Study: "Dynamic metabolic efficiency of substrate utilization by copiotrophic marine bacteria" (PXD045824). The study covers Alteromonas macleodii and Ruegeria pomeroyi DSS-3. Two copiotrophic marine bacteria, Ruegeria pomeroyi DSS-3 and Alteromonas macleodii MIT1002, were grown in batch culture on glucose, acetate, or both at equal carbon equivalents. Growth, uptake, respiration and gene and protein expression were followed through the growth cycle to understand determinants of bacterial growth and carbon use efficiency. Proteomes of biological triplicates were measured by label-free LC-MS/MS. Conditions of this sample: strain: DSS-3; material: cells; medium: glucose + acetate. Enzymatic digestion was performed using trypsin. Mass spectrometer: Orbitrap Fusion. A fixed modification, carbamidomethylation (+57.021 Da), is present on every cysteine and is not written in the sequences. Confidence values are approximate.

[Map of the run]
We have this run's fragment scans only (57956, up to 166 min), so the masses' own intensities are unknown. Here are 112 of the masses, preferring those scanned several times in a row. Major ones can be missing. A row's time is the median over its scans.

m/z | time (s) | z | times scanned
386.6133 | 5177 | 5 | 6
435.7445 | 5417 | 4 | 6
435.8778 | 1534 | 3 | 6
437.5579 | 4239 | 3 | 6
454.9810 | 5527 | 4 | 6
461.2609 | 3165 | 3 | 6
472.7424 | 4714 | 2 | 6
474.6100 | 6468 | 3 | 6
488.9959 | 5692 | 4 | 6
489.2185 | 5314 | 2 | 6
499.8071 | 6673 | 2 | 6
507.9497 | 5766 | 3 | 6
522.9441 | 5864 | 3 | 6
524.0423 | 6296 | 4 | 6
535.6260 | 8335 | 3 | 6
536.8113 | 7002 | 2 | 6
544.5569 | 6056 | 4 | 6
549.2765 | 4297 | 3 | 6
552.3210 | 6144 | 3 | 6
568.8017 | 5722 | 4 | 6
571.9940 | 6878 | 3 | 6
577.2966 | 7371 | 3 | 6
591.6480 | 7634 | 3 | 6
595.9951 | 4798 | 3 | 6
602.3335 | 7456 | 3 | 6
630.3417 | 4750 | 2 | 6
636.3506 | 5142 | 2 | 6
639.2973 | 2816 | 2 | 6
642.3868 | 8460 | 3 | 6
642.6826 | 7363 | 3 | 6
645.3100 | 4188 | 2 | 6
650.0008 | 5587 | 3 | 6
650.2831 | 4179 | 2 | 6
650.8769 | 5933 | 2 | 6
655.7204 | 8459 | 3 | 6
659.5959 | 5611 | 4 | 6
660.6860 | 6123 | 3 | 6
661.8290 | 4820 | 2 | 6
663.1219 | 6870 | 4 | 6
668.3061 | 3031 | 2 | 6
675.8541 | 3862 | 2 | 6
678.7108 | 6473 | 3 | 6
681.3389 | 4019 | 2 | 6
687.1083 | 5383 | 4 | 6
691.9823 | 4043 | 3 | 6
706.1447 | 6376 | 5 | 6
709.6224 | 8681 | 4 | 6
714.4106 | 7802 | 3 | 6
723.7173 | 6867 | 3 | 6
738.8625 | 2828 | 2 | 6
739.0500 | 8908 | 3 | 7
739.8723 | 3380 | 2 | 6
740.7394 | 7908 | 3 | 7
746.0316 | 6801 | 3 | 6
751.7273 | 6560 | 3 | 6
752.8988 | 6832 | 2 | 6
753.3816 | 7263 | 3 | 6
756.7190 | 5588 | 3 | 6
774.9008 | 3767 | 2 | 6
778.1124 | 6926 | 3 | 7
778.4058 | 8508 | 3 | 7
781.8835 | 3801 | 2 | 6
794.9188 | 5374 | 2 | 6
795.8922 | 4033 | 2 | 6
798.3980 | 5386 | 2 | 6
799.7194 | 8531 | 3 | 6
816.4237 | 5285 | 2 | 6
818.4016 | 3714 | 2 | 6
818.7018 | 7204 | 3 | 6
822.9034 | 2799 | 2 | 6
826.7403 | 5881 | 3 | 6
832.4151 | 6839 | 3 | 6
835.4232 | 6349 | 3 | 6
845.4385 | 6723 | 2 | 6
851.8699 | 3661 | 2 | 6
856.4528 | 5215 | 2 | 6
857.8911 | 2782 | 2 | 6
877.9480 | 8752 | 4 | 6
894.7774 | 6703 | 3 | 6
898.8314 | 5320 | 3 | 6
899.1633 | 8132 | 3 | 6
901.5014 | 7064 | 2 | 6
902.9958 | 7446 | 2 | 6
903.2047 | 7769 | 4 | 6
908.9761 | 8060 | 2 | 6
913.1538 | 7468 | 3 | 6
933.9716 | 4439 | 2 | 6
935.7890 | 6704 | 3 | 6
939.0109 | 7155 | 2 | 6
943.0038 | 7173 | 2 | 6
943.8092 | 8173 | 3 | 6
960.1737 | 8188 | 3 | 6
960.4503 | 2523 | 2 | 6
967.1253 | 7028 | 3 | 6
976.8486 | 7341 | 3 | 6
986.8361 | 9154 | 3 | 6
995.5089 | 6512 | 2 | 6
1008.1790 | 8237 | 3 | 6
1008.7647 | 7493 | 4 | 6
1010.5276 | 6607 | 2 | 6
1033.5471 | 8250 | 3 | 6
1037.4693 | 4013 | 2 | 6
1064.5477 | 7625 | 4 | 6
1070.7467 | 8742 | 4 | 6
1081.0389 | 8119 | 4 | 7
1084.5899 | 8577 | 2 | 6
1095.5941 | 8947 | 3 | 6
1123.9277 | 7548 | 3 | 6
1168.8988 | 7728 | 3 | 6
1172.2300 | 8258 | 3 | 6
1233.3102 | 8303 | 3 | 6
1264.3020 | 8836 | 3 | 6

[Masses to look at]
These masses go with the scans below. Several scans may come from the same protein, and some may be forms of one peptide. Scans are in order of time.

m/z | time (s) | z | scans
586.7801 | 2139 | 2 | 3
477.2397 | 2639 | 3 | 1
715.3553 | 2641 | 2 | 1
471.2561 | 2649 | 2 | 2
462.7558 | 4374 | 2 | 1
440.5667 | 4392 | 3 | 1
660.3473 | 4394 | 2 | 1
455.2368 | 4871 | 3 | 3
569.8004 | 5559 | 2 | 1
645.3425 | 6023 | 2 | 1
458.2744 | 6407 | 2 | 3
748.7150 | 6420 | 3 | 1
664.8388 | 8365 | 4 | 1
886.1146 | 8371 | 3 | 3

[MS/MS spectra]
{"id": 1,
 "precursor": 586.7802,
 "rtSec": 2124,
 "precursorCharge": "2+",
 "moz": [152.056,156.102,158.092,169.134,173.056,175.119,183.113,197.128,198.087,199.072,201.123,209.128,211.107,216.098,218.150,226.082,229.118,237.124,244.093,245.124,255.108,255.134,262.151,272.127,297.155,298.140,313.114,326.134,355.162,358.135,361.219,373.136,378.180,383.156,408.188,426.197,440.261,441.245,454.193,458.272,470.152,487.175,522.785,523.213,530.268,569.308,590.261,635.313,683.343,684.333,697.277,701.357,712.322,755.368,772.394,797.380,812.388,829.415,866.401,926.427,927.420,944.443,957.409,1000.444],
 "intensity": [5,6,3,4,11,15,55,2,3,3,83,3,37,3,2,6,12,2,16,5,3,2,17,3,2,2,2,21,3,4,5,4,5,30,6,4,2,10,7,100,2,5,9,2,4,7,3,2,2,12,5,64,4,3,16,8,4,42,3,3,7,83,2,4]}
Best candidate: EVDGANEPVSR
Certainty: very high
Alternatives: none close
Source protein: HemY domain protein (SPO3851, Q5LLS0)
Marked peaks: 158.092: y1-NH3; 169.134: PV-CO internal; 173.056: DG internal; 175.119: y1; 197.128: PV internal; 201.123: a2; 211.107: b2-H2O; 216.098: NE-CO internal; 226.082: NE-H2O internal; 229.118: b2; 244.093: NE internal; 245.124: y2-NH3; 262.151: y2; 326.134: b3-H2O; 358.135: DGAN internal; 361.219: y3; 383.156: b4-H2O; 440.261: y4-H2O; 441.245: y4-NH3; 454.193: b5-H2O; 458.272: y4; 569.308: y5-H2O; 683.343: y6-H2O; 684.333: y6-NH3; 697.277: b7-H2O; 701.357: y6; 755.368: y7-NH3; 772.394: y7; 812.388: y8-NH3; 829.415: y8; 926.427: y9-H2O; 927.420: y9-NH3; 944.443: y9
Probably mixed in: DRLAEPDCAK, charge 2, m/z 587.78; its peaks: 218.150: y2; 378.180: y3; 590.261: y5; 797.380: b7; 957.409: b8

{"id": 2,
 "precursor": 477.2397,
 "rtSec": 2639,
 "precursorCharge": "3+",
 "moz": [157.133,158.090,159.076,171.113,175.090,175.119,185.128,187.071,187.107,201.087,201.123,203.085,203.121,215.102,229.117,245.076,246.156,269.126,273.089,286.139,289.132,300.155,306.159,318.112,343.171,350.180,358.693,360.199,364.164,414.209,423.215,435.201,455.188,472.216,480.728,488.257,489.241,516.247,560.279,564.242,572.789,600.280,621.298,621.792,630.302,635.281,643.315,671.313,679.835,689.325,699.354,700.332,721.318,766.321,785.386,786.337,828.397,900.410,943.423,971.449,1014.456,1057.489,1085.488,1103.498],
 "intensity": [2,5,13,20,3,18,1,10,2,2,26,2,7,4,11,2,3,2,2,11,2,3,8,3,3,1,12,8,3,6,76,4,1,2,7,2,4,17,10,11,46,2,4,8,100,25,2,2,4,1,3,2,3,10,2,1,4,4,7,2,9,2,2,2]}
Best candidate: AVDLADERAENAR
Certainty: very high
Alternatives: none close
Source protein: Oxidoreductase, FAD-binding protein (SPO3552, Q5LML1)
Marked peaks: 157.133: LA-CO internal; 158.090: y1-NH3; 159.076: AD-CO internal; 171.113: b2; 175.119: y1; 185.128: LA internal; 187.071: AD internal; 187.107: VD-CO internal; 201.087: AE internal; 201.123: DL-CO internal; 215.102: VD internal; 229.117: DL internal; 245.076: DE internal; 246.156: y2; 286.139: b3; 300.155: DLA internal; 343.171: y3-NH3; 350.180: y6-NH3 2+; 358.693: y6 2+; 360.199: y3; 414.209: y7-H2O 2+; 423.215: y7 2+; 472.216: y4-NH3; 480.728: y8 2+; 489.241: y4; 516.247: y9 2+; 560.279: y5; 572.789: y10 2+; 621.298: y11-H2O 2+; 621.792: y11-NH3 2+; 630.302: y11 2+; 679.835: y12 2+; 699.354: y6-NH3; 828.397: y7-NH3; 943.423: y8-NH3; 1014.456: y9-NH3

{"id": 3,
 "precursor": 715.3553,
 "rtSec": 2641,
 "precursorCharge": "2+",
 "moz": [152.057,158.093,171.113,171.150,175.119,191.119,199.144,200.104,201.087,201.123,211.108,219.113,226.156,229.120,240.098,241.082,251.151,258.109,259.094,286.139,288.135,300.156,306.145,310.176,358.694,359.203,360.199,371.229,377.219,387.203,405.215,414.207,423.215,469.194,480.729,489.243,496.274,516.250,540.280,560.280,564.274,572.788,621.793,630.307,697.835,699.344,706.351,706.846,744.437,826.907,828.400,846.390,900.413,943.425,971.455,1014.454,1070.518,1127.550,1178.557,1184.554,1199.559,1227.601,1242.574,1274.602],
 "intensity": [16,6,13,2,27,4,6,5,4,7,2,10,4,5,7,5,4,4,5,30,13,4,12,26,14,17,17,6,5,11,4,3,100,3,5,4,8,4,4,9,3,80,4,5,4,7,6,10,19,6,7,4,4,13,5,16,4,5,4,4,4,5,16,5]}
Same neutral mass as scan 2, in a different charge state and at about the same time. Recurring here: scan 2's y4, y5, y6 2+, y7 2+, y8 2+, y9 2+, y10 2+ and y11 2+.
Best candidate: AVDLADERAENAR
Certainty: very high
Alternatives: none close
Source protein: Oxidoreductase, FAD-binding protein (SPO3552, Q5LML1)
Marked peaks: 158.093: y1-NH3; 171.113: b2; 175.119: y1; 201.087: AE internal; 201.123: DL-CO internal; 229.120: DL internal; 286.139: b3; 300.156: DLA internal; 358.694: y6 2+; 360.199: y3; 414.207: y7-H2O 2+; 423.215: y7 2+; 480.729: y8 2+; 489.243: y4; 516.250: y9 2+; 560.280: y5; 564.274: y10-NH3 2+; 572.788: y10 2+; 621.793: y11-NH3 2+; 630.307: y11 2+; 706.351: p-H2O 2+; 706.846: p-NH3 2+; 828.400: y7-NH3; 943.425: y8-NH3; 1014.454: y9-NH3; 1070.518: b10; 1127.550: y10-NH3; 1184.554: b11; 1242.574: y11-NH3

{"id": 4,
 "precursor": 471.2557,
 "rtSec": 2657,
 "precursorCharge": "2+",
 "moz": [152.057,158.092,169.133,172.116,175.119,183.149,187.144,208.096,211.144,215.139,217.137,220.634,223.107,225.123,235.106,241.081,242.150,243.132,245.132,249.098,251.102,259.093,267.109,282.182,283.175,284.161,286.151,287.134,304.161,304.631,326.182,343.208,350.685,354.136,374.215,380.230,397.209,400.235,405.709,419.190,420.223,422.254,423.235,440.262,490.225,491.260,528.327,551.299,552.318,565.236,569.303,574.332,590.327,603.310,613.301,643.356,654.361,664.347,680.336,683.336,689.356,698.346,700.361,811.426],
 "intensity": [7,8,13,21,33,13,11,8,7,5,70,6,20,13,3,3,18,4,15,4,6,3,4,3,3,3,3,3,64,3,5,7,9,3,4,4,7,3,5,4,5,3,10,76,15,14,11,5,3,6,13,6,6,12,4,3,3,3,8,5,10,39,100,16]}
Best candidate: IQPLADER
Certainty: very high
Alternatives: none close
Source protein: Oxidoreductase, FAD-binding protein (SPO3552, Q5LML1)
Marked peaks: 158.092: y1-NH3; 175.119: y1; 225.123: b2-NH3; 242.150: b2; 282.182: PLA internal; 286.151: y2-H2O; 287.134: y2-NH3; 304.161: y2; 350.685: y6 2+; 397.209: PLAD internal; 405.709: y7-H2O 2+; 419.190: y3; 490.225: y4; 603.310: y5; 683.336: y6-NH3; 700.361: y6
Probably mixed in: MLEEPPAR, charge 2, m/z 471.74; its peaks: 245.132: b2; 343.208: y3; 440.262: y4; 569.303: y5; 698.346: y6; 811.426: y7

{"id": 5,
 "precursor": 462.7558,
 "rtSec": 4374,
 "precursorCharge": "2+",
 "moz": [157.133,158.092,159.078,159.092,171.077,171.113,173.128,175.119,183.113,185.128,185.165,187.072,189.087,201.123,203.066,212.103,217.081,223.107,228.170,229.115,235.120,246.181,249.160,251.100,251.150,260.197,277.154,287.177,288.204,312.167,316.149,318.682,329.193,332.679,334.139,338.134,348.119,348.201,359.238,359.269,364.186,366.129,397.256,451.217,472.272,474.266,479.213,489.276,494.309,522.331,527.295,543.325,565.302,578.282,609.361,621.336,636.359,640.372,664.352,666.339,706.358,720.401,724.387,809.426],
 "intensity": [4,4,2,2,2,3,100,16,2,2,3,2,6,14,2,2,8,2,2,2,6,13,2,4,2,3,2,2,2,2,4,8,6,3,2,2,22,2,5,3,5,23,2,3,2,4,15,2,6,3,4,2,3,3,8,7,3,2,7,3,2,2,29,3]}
Best candidate: SLDSYLVK
Certainty: very high
Alternatives: none close
Source protein: Glycosyl transferase, group 2 family protein (SPO2647, Q5LQ49)
Marked peaks: 173.128: a2; 183.113: b2-H2O; 201.123: b2; 203.066: DS internal; 223.107: SY-CO internal; 228.170: y2-H2O; 246.181: y2; 249.160: YL-CO internal; 251.100: SY internal; 277.154: YL internal; 316.149: b3; 348.119: DSY-H2O internal; 359.269: y3; 364.186: SYL internal; 366.129: DSY internal; 479.213: LDSY internal; 522.331: y4; 609.361: y5; 724.387: y6
Probably mixed in: AALRDHVFDALR, charge 3, m/z 461.92; its peaks: 175.119: y1; 288.204: y2; 359.238: y3; 474.266: y4; 527.295: b5; 621.336: y5; 664.352: b6; 720.401: y6

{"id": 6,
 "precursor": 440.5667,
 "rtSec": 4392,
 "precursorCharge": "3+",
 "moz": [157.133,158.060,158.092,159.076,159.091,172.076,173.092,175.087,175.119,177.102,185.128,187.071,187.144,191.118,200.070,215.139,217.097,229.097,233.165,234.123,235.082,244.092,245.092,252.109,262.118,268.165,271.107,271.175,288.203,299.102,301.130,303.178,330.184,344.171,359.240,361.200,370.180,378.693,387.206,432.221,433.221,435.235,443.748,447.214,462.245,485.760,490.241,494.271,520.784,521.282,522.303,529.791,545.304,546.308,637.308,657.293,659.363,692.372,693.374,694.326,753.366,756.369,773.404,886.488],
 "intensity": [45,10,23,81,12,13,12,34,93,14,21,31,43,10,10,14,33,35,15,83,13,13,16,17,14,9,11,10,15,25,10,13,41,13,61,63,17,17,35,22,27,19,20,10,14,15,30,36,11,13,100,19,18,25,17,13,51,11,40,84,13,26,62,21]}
Best candidate: NFATLNHYALR
Certainty: very high
Alternatives: none close
Source protein: Glycosyl transferase, group 2 family protein (SPO2647, Q5LQ49)
Marked peaks: 157.133: AL-CO internal; 158.092: y1-NH3; 173.092: AT internal; 175.119: y1; 185.128: AL internal; 187.144: TL-CO internal; 215.139: TL internal; 234.123: a2; 245.092: b2-NH3; 252.109: NH internal; 262.118: b2; 271.175: y2-NH3; 288.203: y2; 301.130: HY internal; 330.184: y5 2+; 359.240: y3; 378.693: y6-NH3 2+; 387.206: y6 2+; 435.235: y7-NH3 2+; 443.748: y7 2+; 485.760: y8-NH3 2+; 494.271: y8 2+; 520.784: y9-H2O 2+; 521.282: y9-NH3 2+; 522.303: y4; 529.791: y9 2+; 659.363: y5; 773.404: y6; 886.488: y7
Probably mixed in: DAGFEWR, charge 2, m/z 440.70; its peaks: 187.071: b2; 244.092: b3; 361.200: y2; 490.241: y3; 637.308: y4; 694.326: y5

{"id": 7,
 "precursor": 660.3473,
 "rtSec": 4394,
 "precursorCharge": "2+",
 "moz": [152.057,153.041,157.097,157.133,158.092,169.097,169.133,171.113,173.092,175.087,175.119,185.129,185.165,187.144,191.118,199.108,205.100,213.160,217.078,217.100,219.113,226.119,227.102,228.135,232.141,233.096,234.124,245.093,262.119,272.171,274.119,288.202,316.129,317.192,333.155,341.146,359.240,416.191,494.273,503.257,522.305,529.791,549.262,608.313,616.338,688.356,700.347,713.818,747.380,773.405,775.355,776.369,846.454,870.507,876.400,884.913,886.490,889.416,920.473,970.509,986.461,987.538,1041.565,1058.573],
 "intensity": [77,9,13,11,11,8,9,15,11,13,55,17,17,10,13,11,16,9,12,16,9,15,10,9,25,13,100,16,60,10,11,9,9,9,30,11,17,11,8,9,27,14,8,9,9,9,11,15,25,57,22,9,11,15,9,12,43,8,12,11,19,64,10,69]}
The same neutral mass as scan 6, in a different charge state and at about the same time. Shared peaks include scan 6's y1, y2, y3, y4, y6, y7, y8 2+ and y9 2+.
Best candidate: NFATLNHYALR
Certainty: very high
Alternatives: none close
Source protein: Glycosyl transferase, group 2 family protein (SPO2647, Q5LQ49)
Marked peaks: 157.133: AL-CO internal; 158.092: y1-NH3; 173.092: AT internal; 175.119: y1; 185.129: AL internal; 191.118: FA-CO internal; 219.113: FA internal; 228.135: LN internal; 234.124: a2; 245.093: b2-NH3; 262.119: b2; 288.202: y2; 316.129: b3-NH3; 333.155: b3; 359.240: y3; 416.191: b4-H2O; 494.273: y8 2+; 522.305: y4; 529.791: y9 2+; 773.405: y6; 886.490: y7; 970.509: y8-NH3; 987.538: y8; 1058.573: y9
Probably mixed in: SEEEVMLADAAR, charge 2, m/z 660.81; its peaks: 317.192: y3; 503.257: y5; 616.338: y6; 747.380: y7; 846.454: y8

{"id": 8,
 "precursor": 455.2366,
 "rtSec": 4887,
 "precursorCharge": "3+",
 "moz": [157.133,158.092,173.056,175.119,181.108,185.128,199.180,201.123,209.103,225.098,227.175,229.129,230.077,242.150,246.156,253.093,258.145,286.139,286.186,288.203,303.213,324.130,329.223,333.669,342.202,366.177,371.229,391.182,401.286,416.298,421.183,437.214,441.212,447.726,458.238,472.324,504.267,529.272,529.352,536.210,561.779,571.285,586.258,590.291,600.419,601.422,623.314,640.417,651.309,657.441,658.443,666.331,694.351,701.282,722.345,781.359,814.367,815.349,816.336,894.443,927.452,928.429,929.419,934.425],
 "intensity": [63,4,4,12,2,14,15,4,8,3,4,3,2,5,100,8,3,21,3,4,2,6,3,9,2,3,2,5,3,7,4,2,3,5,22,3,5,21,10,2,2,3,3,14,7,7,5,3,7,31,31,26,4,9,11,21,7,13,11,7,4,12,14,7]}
Best candidate: ALGDLLDHAPDAR
Certainty: very high
Alternatives: none close
Source protein: HemY domain protein (SPO3851, Q5LLS0)
Marked peaks: 157.133: a2; 158.092: y1-NH3; 173.056: GD internal; 175.119: y1; 181.108: HA-CO internal; 185.128: b2; 199.180: LL-CO internal; 209.103: HA internal; 225.098: DH-CO internal; 227.175: LL internal; 229.129: y2-NH3; 242.150: b3; 246.156: y2; 253.093: DH internal; 286.139: LGD internal; 324.130: DHA internal; 333.669: y6 2+; 342.202: DLL internal; 366.177: LDH internal; 391.182: y7 2+; 421.183: DHAP internal; 437.214: LDHA internal; 441.212: y4-NH3; 447.726: y8 2+; 458.238: y4; 504.267: y9 2+; 529.272: y5; 561.779: y10 2+; 590.291: y11 2+; 666.331: y6; 781.359: y7; 894.443: y8

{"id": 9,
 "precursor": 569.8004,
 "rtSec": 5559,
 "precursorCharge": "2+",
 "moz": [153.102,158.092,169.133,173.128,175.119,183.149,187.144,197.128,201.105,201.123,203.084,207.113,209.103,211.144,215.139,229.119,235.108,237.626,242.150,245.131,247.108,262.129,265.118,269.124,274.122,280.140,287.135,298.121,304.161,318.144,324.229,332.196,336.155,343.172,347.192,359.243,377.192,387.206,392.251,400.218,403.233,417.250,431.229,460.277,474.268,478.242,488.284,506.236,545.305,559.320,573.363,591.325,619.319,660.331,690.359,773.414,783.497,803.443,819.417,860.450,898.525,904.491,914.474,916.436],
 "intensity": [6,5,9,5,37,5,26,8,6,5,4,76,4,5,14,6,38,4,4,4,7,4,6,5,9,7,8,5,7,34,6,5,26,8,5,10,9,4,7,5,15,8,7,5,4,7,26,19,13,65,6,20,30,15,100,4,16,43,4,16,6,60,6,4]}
Best candidate: AYTLMAAIER
Certainty: very high
Alternatives: none close
Source protein: HemY domain protein (SPO3851, Q5LLS0)
Marked peaks: 158.092: y1-NH3; 175.119: y1; 187.144: TL-CO internal; 197.128: TL-H2O internal; 203.084: MA internal; 207.113: a2; 215.139: TL internal; 235.108: b2; 245.131: LM internal; 247.108: YT-H2O internal; 265.118: YT internal; 274.122: MAA internal; 287.135: y2-NH3; 304.161: y2; 318.144: b3-H2O; 336.155: b3; 387.206: LMAA internal; 400.218: y3-NH3; 431.229: b4-H2O; 488.284: y4; 559.320: y5; 690.359: y6; 803.443: y7; 904.491: y8
Probably mixed in: GALDPILIAEK, charge 2, m/z 570.34; its peaks: 242.150: b3; 347.192: y3; 460.277: y4; 573.363: y5; 783.497: y7; 898.525: y8

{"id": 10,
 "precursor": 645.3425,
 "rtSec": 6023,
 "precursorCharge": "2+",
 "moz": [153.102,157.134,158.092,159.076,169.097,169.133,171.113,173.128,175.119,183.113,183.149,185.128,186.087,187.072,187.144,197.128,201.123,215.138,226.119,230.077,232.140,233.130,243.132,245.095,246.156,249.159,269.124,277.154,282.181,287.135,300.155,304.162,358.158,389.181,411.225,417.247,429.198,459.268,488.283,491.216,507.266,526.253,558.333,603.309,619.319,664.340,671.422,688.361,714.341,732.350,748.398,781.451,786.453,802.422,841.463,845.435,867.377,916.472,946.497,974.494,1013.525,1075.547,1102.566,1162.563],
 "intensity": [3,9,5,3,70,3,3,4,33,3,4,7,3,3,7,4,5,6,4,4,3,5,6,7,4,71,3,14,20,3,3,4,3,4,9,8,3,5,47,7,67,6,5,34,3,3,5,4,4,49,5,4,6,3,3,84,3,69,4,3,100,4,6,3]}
Best candidate: YLPALEDALER
Certainty: very high
Alternatives: none close
Source protein: Glycosyl transferase, group 2 family protein (SPO2647, Q5LQ49)
Marked peaks: 157.134: AL-CO internal; 158.092: y1-NH3; 159.076: DA-CO internal; 169.097: PA internal; 175.119: y1; 185.128: AL internal; 187.072: DA internal; 215.138: LE-CO internal; 243.132: LE internal; 249.159: a2; 277.154: b2; 282.181: LPA internal; 287.135: y2-NH3; 300.155: DAL internal; 304.162: y2; 358.158: LED internal; 411.225: PALE internal; 417.247: y3; 429.198: ALED internal; 488.283: y4; 507.266: y9 2+; 526.253: PALED internal; 558.333: b5; 603.309: y5; 714.341: y6-H2O; 732.350: y6; 845.435: y7; 916.472: y8; 1013.525: y9

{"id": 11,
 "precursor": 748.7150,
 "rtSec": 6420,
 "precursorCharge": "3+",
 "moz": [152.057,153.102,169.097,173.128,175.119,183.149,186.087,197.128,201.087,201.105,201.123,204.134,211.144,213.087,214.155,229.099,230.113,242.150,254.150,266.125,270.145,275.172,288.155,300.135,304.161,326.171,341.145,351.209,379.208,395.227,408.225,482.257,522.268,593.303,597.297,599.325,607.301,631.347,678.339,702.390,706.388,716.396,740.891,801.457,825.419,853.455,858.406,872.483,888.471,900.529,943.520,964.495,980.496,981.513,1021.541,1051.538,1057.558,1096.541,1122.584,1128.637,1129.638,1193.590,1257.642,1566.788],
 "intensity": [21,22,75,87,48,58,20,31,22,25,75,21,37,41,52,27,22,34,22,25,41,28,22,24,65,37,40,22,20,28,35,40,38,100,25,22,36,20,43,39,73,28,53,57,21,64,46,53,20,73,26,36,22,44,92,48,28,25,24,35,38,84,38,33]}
Best candidate: APMLGAHPLYPDQFIANGGFK
Certainty: very high
Alternatives: none close
Source protein: Oxidoreductase, FAD-binding protein (SPO3552, Q5LML1)
Marked peaks: 169.097: b2; 242.150: LGA internal; 266.125: GAH internal; 300.135: b3; 341.145: PDQ internal; 379.208: LGAH internal; 408.225: y4; 522.268: y5; 593.303: y6; 597.297: y11 2+; 607.301: PMLGAH internal; 678.339: b7; 706.388: y7; 853.455: y8; 888.471: b9; 964.495: y9-NH3; 981.513: y9; 1051.538: b10; 1096.541: y10; 1193.590: y11; 1566.788: y14
Probably mixed in: SLSLSALGDNYTPVGHVLDER, charge 3, m/z 748.38; its peaks: 175.119: y1; 201.123: b2; 288.155: b3; 304.161: y2; 825.419: y7; 1021.541: y9; 1122.584: y10

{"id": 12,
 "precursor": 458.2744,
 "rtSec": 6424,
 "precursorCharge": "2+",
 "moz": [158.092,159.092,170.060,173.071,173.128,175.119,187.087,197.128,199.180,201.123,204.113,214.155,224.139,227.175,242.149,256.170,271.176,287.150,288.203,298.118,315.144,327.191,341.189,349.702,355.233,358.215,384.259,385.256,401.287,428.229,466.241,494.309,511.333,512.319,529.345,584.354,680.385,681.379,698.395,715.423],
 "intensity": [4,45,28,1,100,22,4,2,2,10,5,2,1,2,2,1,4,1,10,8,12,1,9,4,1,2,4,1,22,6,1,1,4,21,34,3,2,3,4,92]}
Best candidate: SIWQLIR
Certainty: very high
Alternatives: none close
Source protein: Oxidoreductase molybdopterin-binding domain-containing protein (SPO0162, Q5LWV9)
Marked peaks: 158.092: y1-NH3; 159.092: immonium W; 173.128: a2; 175.119: y1; 199.180: LI-CO internal; 201.123: b2; 214.155: QL-CO internal; 227.175: LI internal; 242.149: QL internal; 271.176: y2-NH3; 287.150: WQ-CO internal; 288.203: y2; 315.144: WQ internal; 349.702: y5-NH3 2+; 355.233: QLI internal; 358.215: y5 2+; 384.259: y3-NH3; 401.287: y3; 428.229: IWQ internal; 511.333: y4-H2O; 512.319: y4-NH3; 529.345: y4; 698.395: y5-NH3; 715.423: y5

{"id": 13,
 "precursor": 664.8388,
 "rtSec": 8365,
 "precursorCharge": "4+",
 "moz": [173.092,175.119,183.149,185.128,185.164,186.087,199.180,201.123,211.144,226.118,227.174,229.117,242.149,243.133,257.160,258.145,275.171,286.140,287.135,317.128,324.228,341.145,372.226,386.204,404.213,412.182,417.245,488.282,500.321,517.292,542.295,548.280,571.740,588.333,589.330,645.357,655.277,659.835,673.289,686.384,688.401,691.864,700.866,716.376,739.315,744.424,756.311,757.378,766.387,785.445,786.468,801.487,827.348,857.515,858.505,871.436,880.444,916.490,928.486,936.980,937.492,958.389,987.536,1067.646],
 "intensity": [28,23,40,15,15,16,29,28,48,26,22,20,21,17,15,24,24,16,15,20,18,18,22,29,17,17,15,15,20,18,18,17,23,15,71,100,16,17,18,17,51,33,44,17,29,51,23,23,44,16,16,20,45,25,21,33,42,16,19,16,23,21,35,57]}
Best candidate: APQDTDAGAMTTANMLPLIVGAIEQK
Certainty: high
Alternatives: none close
Source protein: HemY domain protein (SPO3851, Q5LLS0)
Marked peaks: 242.149: GAI internal; 257.160: y2-H2O; 258.145: y2-NH3; 275.171: y2; 287.135: TAN internal; 324.228: LPL internal; 341.145: PQD internal; 386.204: y3-H2O; 404.213: y3; 412.182: b4; 517.292: y4; 588.333: y5; 645.357: y6; 744.424: y7; 756.311: b8; 827.348: b9; 857.515: y8; 958.389: b10; 1067.646: y10
Probably mixed in: VGCAADVYAVDALVTAIER, charge 3, m/z 665.01; its peaks: 175.119: y1; 317.128: b3; 417.245: y3; 488.282: y4; 589.330: y5; 688.401: y6

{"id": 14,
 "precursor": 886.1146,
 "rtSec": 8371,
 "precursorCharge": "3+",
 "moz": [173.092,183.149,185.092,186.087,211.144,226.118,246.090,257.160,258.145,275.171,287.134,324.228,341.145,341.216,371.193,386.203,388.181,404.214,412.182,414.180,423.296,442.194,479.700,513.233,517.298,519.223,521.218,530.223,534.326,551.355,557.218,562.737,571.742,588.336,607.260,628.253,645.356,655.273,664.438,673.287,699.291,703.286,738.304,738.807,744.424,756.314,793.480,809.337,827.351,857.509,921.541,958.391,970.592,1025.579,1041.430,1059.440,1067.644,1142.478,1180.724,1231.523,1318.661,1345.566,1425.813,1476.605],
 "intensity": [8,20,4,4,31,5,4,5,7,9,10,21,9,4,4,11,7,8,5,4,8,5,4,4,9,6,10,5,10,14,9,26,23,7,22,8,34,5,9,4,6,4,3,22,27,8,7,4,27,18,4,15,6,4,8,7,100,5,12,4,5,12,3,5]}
Same neutral mass as scan 13, at another charge and at about the same time. Recurring here: that scan's y2, y3, y4, y5, y6, y7, y8 and y10.
Best candidate: APQDTDAGAMTTANMLPLIVGAIEQK
Certainty: very high
Alternatives: none close
Source protein: HemY domain protein (SPO3851, Q5LLS0)
Marked peaks: 173.092: TA internal; 183.149: LP-CO internal; 186.087: AN internal; 211.144: LP internal; 226.118: PQ internal; 246.090: NM internal; 257.160: y2-H2O; 258.145: y2-NH3; 275.171: y2; 287.134: TAN internal; 324.228: LPL internal; 341.145: PQD internal; 341.216: IVGA internal; 371.193: IEQ internal; 386.203: y3-H2O; 388.181: TTAN internal; 404.214: y3; 412.182: b4; 423.296: PLIV internal; 442.194: PQDT internal; 513.233: b5; 517.298: y4; 534.326: y10 2+; 551.355: PLIVGA internal; 557.218: PQDTD internal; 588.336: y5; 628.253: b6; 645.356: y6; 699.291: b7; 738.304: b8-H2O; 744.424: y7; 756.314: b8; 809.337: b9-H2O; 827.351: b9; 857.509: y8; 958.391: b10; 970.592: y9; 1041.430: b11-H2O; 1059.440: b11; 1067.644: y10; 1142.478: b12-H2O; 1180.724: y11; 1231.523: b13; 1345.566: b14; 1425.813: y13; 1476.605: b15

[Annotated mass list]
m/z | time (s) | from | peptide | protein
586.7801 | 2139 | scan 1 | EVDGANEPVSR | HemY domain protein (Q5LLS0)
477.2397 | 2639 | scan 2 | AVDLADERAENAR | Oxidoreductase, FAD-binding protein (Q5LML1)
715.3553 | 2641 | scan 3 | AVDLADERAENAR | Oxidoreductase, FAD-binding protein (Q5LML1)
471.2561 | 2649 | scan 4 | IQPLADER | Oxidoreductase, FAD-binding protein (Q5LML1)
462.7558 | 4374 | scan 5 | SLDSYLVK | Glycosyl transferase, group 2 family protein (Q5LQ49)
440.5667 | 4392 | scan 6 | NFATLNHYALR | Glycosyl transferase, group 2 family protein (Q5LQ49)
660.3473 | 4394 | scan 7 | NFATLNHYALR | Glycosyl transferase, group 2 family protein (Q5LQ49)
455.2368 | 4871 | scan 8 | ALGDLLDHAPDAR | HemY domain protein (Q5LLS0)
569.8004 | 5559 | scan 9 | AYTLMAAIER | HemY domain protein (Q5LLS0)
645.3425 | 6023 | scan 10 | YLPALEDALER | Glycosyl transferase, group 2 family protein (Q5LQ49)
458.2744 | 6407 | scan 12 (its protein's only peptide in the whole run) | SIWQLIR | Oxidoreductase molybdopterin-binding domain-containing protein (Q5LWV9) (rests on one peptide)
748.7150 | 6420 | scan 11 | APMLGAHPLYPDQFIANGGFK | Oxidoreductase, FAD-binding protein (Q5LML1)
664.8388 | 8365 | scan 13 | APQDTDAGAMTTANMLPLIVGAIEQK | HemY domain protein (Q5LLS0)
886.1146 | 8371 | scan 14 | APQDTDAGAMTTANMLPLIVGAIEQK | HemY domain protein (Q5LLS0)

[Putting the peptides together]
- Scans 1, 8, 9, 13 and 14: 4 peptides of HemY domain protein (SPO3851, Q5LLS0). These scans cover residues 357-379, 433-458 and 483-493 of its 493 residues.
- Scans 2, 3, 4 and 11: 3 peptides of Oxidoreductase, FAD-binding protein (SPO3552, Q5LML1). These scans cover residues 94-114 and 293-313 of its 347 residues.
- Scans 5, 6, 7 and 10: 3 peptides of Glycosyl transferase, group 2 family protein (SPO2647, Q5LQ49). These scans cover residues 285-303 and 337-347 of its 405 residues.